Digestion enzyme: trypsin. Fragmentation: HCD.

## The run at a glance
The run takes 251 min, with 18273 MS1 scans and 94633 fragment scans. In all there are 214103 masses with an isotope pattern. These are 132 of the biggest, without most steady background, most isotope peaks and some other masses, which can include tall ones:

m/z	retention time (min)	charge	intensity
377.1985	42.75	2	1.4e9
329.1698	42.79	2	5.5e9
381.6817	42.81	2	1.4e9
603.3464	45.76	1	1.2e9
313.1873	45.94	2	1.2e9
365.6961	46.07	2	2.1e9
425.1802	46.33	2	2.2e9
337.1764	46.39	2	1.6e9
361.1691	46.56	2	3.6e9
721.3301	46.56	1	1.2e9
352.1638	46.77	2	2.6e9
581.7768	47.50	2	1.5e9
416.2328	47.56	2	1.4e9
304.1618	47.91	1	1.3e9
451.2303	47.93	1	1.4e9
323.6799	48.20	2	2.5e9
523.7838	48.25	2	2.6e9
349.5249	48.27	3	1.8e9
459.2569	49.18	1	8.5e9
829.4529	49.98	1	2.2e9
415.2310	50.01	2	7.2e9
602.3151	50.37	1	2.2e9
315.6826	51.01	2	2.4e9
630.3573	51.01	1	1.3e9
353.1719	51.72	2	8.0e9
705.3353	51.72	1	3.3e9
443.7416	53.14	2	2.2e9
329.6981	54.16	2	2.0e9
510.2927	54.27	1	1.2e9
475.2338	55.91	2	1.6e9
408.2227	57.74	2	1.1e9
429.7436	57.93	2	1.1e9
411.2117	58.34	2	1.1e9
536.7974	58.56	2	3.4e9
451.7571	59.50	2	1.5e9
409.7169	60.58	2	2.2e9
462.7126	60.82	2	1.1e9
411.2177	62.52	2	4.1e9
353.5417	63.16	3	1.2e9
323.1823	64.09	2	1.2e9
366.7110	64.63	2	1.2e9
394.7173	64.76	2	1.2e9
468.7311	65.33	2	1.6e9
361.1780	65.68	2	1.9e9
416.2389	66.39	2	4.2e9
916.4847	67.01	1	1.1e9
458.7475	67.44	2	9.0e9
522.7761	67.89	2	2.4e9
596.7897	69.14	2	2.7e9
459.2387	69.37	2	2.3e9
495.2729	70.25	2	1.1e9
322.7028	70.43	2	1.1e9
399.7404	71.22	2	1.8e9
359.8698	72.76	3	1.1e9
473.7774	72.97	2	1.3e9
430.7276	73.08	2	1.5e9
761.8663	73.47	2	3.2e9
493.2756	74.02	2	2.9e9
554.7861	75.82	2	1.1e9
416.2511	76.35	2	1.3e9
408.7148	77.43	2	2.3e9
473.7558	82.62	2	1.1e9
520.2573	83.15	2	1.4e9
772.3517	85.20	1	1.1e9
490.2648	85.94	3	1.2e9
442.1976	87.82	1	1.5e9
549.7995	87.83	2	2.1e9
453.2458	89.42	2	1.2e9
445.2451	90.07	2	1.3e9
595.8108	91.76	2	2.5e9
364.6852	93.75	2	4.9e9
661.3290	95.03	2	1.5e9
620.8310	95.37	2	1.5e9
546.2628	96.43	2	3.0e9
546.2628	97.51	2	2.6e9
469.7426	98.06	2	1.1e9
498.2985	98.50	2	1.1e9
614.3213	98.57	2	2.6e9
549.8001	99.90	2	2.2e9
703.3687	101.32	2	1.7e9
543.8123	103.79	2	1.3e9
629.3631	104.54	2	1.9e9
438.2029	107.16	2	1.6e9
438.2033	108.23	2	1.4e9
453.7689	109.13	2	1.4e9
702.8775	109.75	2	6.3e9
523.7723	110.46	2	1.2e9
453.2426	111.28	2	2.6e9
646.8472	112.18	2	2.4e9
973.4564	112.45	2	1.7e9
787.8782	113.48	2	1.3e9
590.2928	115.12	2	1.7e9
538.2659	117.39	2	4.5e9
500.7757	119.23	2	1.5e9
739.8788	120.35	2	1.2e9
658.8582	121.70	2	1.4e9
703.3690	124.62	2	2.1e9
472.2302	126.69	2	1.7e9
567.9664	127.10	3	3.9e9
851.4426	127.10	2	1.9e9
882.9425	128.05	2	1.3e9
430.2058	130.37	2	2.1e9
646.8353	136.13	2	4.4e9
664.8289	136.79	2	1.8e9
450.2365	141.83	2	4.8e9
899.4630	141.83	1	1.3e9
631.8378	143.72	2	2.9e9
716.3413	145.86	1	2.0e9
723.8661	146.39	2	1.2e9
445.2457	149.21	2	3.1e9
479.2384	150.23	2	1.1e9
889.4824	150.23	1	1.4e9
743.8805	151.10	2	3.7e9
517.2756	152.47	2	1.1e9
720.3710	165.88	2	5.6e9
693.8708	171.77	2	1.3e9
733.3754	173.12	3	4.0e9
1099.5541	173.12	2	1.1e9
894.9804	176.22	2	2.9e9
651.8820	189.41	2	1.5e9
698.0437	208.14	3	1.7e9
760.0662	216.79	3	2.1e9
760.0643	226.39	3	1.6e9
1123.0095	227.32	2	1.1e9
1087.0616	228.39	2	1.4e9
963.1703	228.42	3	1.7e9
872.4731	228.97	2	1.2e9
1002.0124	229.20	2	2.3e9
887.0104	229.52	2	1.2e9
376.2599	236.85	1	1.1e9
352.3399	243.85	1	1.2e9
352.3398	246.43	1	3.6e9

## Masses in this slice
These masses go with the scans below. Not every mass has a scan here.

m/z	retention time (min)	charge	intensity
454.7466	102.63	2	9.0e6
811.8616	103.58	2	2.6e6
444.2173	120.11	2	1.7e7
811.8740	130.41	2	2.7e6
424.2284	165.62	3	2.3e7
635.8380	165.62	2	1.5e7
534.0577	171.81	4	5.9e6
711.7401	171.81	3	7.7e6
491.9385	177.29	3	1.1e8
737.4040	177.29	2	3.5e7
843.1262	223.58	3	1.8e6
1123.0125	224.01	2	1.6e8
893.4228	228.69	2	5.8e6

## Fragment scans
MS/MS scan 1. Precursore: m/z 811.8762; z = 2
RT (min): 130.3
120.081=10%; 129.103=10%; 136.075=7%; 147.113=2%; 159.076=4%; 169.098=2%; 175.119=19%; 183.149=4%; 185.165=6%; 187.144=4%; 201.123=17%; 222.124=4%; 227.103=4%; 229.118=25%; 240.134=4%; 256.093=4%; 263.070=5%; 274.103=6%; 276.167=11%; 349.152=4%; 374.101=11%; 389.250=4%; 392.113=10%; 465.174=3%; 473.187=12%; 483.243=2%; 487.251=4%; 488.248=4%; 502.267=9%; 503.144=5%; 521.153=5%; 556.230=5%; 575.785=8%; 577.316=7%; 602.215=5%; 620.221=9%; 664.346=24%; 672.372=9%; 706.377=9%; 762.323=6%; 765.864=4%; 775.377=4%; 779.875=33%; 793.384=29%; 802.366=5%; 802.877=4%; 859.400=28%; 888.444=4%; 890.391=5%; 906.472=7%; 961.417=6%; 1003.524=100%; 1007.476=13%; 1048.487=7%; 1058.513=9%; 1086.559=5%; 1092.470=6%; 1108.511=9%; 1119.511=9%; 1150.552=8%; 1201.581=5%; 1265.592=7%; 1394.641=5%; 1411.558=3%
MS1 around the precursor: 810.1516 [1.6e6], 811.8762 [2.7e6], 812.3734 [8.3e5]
Assigned peaks: 175.119 = y1, 276.167 = y2, 389.250 = y3, 577.316 = y5, 664.346 = y6, 793.384 = y7, 906.472 = y8, 1003.524 = y9, 502.267 = y9++, 1150.552 = y10, 575.785 = y10++, 1265.592 = y11, 1394.641 = y12, 229.118 = b2, 473.187 = b4, 620.221 = b5, 775.377 = y7-H2O, 1086.559 = y10-CH4SO, 1201.581 = y11-CH4SO, 602.215 = b5-H2O, 201.123 = a2, 779.875 = p-CH4SO++, 802.877 = p-H2O++, 256.093 = int. ESG-H2O, 263.070 = int. DM[Oxidation], 274.103 = int. ESG, 374.101 = int. EDM[Oxidation]-H2O, 392.113 = int. EDM[Oxidation], 521.153 = int. EEDM[Oxidation]
Peptide call: VEEDM[Oxidation]PIESGMLTR
Chance of being right: 99%

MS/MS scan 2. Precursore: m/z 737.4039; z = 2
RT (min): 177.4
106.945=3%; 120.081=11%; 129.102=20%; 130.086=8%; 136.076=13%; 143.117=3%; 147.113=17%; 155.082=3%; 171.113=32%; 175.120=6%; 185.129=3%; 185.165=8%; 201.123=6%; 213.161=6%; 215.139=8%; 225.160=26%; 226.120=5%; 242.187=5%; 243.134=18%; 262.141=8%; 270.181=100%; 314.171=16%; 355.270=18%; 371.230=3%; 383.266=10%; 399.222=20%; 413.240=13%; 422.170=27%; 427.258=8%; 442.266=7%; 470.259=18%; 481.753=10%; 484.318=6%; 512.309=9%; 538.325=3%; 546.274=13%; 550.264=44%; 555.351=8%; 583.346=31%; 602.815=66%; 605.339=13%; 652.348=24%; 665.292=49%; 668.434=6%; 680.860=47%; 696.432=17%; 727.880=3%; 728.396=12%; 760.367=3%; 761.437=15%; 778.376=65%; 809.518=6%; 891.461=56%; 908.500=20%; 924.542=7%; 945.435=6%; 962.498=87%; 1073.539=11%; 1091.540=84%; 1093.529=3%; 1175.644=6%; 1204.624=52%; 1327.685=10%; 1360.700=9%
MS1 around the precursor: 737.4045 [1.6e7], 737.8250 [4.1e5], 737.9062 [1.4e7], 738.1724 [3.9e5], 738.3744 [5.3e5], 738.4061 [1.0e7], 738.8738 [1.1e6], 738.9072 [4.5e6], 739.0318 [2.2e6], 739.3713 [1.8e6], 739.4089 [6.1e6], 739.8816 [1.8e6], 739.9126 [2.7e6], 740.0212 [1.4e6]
Assigned peaks: 147.113 = y1, 262.141 = y2, 422.170 = y3, 550.264 = y4, 665.292 = y5, 778.376 = y6, 891.461 = y7, 962.498 = y8, 481.753 = y8++, 1091.540 = y9, 546.274 = y9++, 1204.624 = y10, 602.815 = y10++, 652.348 = y11++, 680.860 = y12++, 171.113 = b2, 270.181 = b3, 383.266 = b4, 512.309 = b5, 583.346 = b6, 696.432 = b7, 809.518 = b8, 924.542 = b9, 1327.685 = b12, 129.102 = y1-H2O, 130.086 = y1-NH3, 760.367 = y6-H2O, 1073.539 = y9-H2O, 143.117 = a2, 242.187 = a3, 355.270 = a4, 555.351 = a6, 668.434 = a7, 728.396 = p-H2O++, 185.129 = int. AL, 185.165 = int. VL-CO, 213.161 = int. VL, 215.139 = int. LE-CO, 243.134 = int. LE, 314.171 = int. LEA, 399.222 = int. GVLE, 413.240 = int. VLEA, 427.258 = int. LEAL
Peptide call: IGVLEALIDKC[Carbamidomethyl]DK
Chance of being right: 99%

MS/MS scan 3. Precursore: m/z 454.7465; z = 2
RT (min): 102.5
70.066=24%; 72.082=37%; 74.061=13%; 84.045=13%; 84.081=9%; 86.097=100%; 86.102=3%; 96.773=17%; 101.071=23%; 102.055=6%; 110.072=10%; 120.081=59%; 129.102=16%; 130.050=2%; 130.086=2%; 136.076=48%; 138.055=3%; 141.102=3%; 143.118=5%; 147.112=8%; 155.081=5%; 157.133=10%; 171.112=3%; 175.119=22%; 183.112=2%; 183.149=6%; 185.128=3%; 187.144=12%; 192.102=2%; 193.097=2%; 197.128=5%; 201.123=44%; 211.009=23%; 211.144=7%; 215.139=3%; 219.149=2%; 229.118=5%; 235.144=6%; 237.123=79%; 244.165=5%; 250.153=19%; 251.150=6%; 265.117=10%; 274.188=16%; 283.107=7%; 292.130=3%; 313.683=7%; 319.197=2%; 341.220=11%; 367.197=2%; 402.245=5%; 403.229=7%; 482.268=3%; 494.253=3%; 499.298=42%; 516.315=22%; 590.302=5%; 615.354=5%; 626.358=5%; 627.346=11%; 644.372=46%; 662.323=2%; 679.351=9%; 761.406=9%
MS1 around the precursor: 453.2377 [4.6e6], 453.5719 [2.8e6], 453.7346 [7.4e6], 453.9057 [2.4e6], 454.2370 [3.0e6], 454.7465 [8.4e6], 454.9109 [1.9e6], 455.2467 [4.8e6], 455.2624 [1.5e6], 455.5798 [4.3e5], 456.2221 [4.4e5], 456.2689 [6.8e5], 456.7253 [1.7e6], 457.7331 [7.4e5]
Assigned peaks: 175.119 = y1, 274.188 = y2, 403.229 = y3, 516.315 = y4, 644.372 = y5, 265.117 = b2, 626.358 = y5-H2O, 627.346 = y5-NH3, 313.683 = y5-H2O++, 74.061 = a1, 237.123 = a2, 201.123 = int. EV-CO, 229.118 = int. EV, 292.130 = int. YQ, 72.082 = V immonium, 84.045 = E-H2O immonium, 86.097 = L/I immonium, 101.071 = Q immonium, 102.055 = E immonium, 136.076 = Y immonium
Peptide call: TYQLEVR
Chance of being right: 80%

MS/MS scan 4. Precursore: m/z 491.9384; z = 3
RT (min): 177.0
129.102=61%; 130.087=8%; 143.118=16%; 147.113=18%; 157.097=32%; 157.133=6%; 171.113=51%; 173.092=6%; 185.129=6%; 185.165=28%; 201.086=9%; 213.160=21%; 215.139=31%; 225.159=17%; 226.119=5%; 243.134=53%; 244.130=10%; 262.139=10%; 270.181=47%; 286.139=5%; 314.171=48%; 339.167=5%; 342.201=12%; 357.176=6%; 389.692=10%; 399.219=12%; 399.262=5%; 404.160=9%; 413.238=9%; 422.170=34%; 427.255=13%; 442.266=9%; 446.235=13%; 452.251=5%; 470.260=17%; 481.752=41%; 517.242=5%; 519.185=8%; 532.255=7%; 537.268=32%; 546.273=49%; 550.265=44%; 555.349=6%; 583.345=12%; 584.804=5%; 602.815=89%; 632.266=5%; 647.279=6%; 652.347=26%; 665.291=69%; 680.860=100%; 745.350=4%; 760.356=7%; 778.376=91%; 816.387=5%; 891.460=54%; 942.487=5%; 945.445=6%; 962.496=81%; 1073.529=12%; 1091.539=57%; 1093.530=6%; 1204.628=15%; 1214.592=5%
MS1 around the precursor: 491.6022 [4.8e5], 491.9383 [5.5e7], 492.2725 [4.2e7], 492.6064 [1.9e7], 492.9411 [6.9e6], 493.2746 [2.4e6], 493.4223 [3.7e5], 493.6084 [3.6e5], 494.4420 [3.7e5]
Same neutral mass as scan 2, at another charge and at about the same time. The peaks in common include scan 2's y8, y8++, y9, y9++, y10, y10++, y11++ and y12++.
Assigned peaks: 147.113 = y1, 262.139 = y2, 422.170 = y3, 550.265 = y4, 665.291 = y5, 778.376 = y6, 389.692 = y6++, 891.460 = y7, 446.235 = y7++, 962.496 = y8, 481.752 = y8++, 1091.539 = y9, 546.273 = y9++, 1204.628 = y10, 602.815 = y10++, 652.347 = y11++, 680.860 = y12++, 171.113 = b2, 270.181 = b3, 583.345 = b6, 129.102 = y1-H2O, 130.087 = y1-NH3, 244.130 = y2-H2O, 404.160 = y3-H2O, 532.255 = y4-H2O, 647.279 = y5-H2O, 1073.529 = y9-H2O, 537.268 = y9-H2O++, 143.118 = a2, 555.349 = a6, 157.097 = int. GV, 157.133 = int. AL-CO, 173.092 = int. EA-CO, 185.129 = int. AL, 185.165 = int. VL-CO, 201.086 = int. EA, 213.160 = int. VL, 215.139 = int. LE-CO, 243.134 = int. LE, 314.171 = int. LEA, 342.201 = int. VLE, 413.238 = int. VLEA, 427.255 = int. LEAL, 517.242 = int. IDKC[Carbamidomethyl], 519.185 = int. DKC[Carbamidomethyl]D
Peptide call: IGVLEALIDKC[Carbamidomethyl]DK
Chance of being right: 99%

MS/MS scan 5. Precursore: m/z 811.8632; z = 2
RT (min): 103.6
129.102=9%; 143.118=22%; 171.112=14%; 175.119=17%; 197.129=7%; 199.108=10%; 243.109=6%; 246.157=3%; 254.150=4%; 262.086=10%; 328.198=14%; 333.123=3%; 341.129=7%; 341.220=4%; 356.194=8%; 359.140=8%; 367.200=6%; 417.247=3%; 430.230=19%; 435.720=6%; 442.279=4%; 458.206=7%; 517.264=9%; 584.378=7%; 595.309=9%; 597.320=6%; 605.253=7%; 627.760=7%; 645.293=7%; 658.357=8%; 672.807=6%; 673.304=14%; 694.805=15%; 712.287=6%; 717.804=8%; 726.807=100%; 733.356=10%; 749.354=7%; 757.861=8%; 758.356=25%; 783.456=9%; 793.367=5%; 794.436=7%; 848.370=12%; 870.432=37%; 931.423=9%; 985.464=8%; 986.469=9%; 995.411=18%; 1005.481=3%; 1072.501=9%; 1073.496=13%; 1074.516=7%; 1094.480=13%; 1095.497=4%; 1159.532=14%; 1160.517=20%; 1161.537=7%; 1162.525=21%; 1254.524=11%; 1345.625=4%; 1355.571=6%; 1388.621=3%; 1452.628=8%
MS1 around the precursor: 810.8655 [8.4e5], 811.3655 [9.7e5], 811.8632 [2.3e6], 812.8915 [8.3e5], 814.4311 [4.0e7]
Assigned peaks: 175.119 = y1, 417.247 = y3, 733.356 = y6, 848.370 = y7, 995.411 = y8, 1094.480 = y9, 1254.524 = y10, 627.760 = y10++, 1355.571 = y11, 1452.628 = y12, 726.807 = y12++, 171.112 = b2, 1388.621 = y12-CH4SO, 717.804 = y12-H2O++, 143.118 = a2, 341.129 = int. PTC[Carbamidomethyl]-H2O, 359.140 = int. PTC[Carbamidomethyl], 458.206 = int. VPTC[Carbamidomethyl]
Peptide call: AVPTC[Carbamidomethyl]VM[Oxidation]DSNDLER
Chance of being right: 99%

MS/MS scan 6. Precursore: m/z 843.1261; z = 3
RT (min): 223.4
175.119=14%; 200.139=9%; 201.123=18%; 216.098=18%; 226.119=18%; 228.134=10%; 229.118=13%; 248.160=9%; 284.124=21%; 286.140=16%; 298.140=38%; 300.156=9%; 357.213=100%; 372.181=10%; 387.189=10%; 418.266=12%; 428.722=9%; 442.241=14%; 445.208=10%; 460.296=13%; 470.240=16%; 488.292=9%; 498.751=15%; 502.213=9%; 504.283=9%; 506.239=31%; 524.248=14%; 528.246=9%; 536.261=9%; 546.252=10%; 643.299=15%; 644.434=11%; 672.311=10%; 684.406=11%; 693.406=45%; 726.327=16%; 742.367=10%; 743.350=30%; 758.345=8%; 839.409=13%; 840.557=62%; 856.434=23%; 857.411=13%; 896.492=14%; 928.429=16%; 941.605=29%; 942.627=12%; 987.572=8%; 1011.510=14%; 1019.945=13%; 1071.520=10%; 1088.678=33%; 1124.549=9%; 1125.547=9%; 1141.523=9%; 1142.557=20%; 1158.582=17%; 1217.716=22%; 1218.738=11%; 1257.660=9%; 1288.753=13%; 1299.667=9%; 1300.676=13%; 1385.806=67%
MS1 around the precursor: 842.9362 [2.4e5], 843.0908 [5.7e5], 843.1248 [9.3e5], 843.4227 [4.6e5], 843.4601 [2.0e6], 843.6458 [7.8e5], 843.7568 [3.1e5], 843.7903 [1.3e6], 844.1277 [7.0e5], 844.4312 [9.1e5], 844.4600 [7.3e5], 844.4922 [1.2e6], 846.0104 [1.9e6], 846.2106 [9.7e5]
Assigned peaks: 248.160 = y2, 418.266 = y4, 644.434 = y6, 840.557 = y8, 941.605 = y9, 1088.678 = y10, 1217.716 = y11, 1288.753 = y12, 1385.806 = y13, 693.406 = y13++, 228.134 = b2, 470.240 = b4, 672.311 = b6, 743.350 = b7, 856.434 = b8, 1071.520 = b11, 1142.557 = b12, 201.123 = y4-NH3++, 684.406 = y13-H2O++, 524.248 = b5-NH3, 726.327 = b7-NH3, 839.409 = b8-NH3, 1124.549 = b12-H2O, 1125.547 = b12-NH3, 200.139 = a2, 442.241 = a4, 216.098 = int. TGG, 226.119 = int. GAP, 298.140 = int. PAE, 445.208 = int. PAEF, 546.252 = int. PAEFT
Peptide call: QVNQAMAITGGAPAEFTPVLLGITK
Chance of being right: 99%

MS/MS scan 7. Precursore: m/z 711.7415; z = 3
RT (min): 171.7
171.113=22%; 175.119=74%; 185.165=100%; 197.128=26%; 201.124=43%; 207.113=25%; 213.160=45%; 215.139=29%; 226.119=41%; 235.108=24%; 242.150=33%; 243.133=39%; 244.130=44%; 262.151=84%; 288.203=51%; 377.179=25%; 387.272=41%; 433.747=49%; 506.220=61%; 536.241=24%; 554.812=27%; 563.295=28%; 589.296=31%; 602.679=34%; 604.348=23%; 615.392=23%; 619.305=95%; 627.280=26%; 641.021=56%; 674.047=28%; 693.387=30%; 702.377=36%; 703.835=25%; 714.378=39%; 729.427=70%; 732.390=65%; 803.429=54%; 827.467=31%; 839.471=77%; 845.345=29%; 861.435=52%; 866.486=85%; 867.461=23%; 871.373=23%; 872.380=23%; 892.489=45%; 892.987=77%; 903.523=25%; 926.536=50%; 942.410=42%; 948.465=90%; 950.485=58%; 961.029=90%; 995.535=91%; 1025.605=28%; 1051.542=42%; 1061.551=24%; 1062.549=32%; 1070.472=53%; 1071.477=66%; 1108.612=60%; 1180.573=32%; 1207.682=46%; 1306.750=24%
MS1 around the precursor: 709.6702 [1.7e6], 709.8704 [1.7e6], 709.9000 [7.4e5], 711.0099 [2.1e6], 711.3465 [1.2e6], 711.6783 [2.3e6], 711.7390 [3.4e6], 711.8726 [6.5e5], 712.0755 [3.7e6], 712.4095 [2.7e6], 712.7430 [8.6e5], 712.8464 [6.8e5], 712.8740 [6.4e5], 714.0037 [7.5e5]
Assigned peaks: 175.119 = y1, 288.203 = y2, 387.272 = y3, 615.392 = y5, 729.427 = y6, 866.486 = y7, 433.747 = y7++, 995.535 = y8, 1108.612 = y9, 554.812 = y9++, 1207.682 = y10, 604.348 = y10++, 1306.750 = y11, 839.471 = y15++, 903.523 = y16++, 602.679 = y16+++, 961.029 = y17++, 641.021 = y17+++, 674.047 = y18+++, 213.160 = b2, 714.378 = b7, 827.467 = b8, 926.536 = b9, 1025.605 = b10, 185.165 = a2
Peptide call: LVDKGNSIVVIEHNLDVIR
Chance of being right: 99%

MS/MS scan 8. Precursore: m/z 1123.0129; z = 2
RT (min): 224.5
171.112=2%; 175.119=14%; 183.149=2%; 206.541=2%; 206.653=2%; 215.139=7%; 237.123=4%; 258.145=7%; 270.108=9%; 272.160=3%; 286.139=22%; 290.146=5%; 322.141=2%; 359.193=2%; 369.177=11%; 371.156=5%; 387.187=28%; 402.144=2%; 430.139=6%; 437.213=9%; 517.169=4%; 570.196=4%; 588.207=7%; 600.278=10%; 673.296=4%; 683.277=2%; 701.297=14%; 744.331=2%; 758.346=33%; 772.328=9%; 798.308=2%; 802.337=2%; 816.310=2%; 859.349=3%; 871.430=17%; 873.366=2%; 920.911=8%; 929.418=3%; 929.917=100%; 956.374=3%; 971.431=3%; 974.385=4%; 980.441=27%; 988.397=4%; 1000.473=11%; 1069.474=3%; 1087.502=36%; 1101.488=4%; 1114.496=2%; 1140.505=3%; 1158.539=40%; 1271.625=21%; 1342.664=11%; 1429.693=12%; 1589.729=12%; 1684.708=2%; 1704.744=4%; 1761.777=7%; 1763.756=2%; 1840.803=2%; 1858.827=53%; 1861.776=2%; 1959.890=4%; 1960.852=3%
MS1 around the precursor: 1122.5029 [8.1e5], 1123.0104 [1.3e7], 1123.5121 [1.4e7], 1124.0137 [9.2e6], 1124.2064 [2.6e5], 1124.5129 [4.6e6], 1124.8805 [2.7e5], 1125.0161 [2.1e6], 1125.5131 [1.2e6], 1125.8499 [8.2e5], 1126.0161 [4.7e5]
Assigned peaks: none
Peptide call: unassigned

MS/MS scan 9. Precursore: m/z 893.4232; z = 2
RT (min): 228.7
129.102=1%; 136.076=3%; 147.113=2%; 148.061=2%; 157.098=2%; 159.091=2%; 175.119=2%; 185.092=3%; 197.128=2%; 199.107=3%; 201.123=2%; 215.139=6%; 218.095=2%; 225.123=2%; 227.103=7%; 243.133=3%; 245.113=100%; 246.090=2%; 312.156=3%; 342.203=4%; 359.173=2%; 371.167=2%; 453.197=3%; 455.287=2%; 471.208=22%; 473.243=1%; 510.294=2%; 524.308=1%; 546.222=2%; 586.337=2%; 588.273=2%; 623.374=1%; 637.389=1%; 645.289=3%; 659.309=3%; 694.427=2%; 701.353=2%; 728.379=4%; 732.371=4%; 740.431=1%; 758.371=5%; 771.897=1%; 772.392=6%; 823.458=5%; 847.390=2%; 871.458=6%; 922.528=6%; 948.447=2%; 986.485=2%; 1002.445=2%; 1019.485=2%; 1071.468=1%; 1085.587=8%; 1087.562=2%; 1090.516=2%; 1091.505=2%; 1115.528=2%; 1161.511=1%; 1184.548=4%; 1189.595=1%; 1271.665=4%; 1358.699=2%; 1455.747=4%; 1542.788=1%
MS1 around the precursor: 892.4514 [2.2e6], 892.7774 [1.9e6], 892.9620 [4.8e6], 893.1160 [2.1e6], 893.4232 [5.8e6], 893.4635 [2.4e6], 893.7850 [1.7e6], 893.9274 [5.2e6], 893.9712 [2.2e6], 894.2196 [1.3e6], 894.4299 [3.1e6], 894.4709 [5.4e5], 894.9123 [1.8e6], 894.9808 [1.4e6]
Assigned peaks: 148.061 = y1, 245.113 = y2, 471.208 = y4, 342.203 = b3, 455.287 = b4, 701.353 = b6, 772.392 = b7, 871.458 = b8, 986.485 = b9, 1115.528 = b10, 227.103 = y2-H2O, 453.197 = y4-H2O, 1184.548 = b11-H2O, 201.123 = int. SI, 473.243 = int. LDLM
Peptide call: ILDLMDAVDESIPEPE
Chance of being right: 99%

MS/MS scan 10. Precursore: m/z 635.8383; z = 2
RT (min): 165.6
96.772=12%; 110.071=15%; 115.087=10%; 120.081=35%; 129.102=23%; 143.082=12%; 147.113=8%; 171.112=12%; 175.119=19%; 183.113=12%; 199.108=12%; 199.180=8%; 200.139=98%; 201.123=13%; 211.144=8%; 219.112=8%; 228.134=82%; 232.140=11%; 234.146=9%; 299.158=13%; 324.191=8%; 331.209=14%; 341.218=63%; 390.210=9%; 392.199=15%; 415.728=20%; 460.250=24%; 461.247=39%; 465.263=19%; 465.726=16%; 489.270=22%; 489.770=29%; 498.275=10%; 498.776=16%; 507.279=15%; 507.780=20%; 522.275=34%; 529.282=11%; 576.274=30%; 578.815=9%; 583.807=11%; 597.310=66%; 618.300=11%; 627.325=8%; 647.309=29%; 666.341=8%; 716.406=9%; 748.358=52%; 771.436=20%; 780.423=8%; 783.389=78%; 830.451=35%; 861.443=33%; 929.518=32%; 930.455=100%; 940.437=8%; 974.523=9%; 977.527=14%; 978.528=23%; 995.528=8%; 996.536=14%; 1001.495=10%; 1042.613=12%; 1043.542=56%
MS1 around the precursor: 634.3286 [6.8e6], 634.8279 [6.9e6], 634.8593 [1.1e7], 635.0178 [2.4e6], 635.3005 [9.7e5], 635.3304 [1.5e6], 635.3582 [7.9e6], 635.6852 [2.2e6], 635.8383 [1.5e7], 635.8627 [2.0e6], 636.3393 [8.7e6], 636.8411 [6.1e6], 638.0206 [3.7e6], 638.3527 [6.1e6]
Assigned peaks: 175.119 = y1, 232.140 = y2, 331.209 = y3, 460.250 = y4, 597.310 = y5, 299.158 = y5++, 783.389 = y6, 392.199 = y6++, 930.455 = y7, 1043.542 = y8, 522.275 = y8++, 578.815 = y9++, 228.134 = b2, 341.218 = b3, 324.191 = b3-NH3, 200.139 = a2, 627.325 = p-NH3++, 110.071 = H immonium, 120.081 = F immonium
Peptide call: NLLFWHEVGR
Chance of being right: 99%

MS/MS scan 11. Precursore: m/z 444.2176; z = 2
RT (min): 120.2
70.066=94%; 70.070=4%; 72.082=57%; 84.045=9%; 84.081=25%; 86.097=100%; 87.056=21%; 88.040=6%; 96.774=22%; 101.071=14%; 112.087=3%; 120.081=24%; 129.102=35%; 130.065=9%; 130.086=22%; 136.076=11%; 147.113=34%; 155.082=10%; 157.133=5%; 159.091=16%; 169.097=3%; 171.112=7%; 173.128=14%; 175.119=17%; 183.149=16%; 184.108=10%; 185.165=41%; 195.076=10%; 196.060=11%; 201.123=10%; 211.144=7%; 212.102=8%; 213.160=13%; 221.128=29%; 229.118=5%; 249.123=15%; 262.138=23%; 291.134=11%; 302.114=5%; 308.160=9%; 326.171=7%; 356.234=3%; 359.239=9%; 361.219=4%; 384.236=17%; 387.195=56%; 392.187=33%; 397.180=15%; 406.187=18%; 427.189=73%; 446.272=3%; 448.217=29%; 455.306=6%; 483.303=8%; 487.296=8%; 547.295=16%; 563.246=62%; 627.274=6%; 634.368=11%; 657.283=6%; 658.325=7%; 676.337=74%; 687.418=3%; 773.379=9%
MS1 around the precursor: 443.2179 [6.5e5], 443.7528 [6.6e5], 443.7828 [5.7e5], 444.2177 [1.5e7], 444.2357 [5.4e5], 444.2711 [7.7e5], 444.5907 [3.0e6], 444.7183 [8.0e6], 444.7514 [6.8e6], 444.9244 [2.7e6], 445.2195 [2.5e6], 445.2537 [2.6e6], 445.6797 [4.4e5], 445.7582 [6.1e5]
Assigned peaks: 147.113 = y1, 262.138 = y2, 448.217 = y3, 563.246 = y4, 676.337 = y5, 773.379 = y6, 387.195 = y6++, 212.102 = b2, 129.102 = y1-H2O, 130.086 = y1-NH3, 658.325 = y5-H2O, 195.076 = b2-NH3, 308.160 = b3-NH3, 87.056 = a1, 184.108 = a2, 183.149 = int. PL-CO, 201.123 = int. LD-CO, 211.144 = int. PL, 229.118 = int. LD, 302.114 = int. DW, 326.171 = int. PLD, 627.274 = int. PLDWD, 70.066 = P immonium, 84.081 = K-NH3 immonium, 86.097 = L/I immonium, 88.040 = D immonium, 159.091 = W immonium
Peptide call: NPLDWDK
Chance of being right: 99%

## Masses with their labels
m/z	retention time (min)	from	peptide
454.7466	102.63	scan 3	TYQLEVR (uncertain)
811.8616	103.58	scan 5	AVPTC[Carbamidomethyl]VM[Oxidation]DSNDLER
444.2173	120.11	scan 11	NPLDWDK
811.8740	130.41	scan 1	VEEDM[Oxidation]PIESGMLTR
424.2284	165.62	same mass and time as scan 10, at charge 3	NLLFWHEVGR
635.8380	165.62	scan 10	NLLFWHEVGR
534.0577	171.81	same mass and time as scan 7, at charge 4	LVDKGNSIVVIEHNLDVIR
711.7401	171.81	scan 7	LVDKGNSIVVIEHNLDVIR
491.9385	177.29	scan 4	IGVLEALIDKC[Carbamidomethyl]DK
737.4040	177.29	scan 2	IGVLEALIDKC[Carbamidomethyl]DK
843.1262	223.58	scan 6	QVNQAMAITGGAPAEFTPVLLGITK
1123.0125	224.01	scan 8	unknown
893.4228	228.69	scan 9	ILDLMDAVDESIPEPE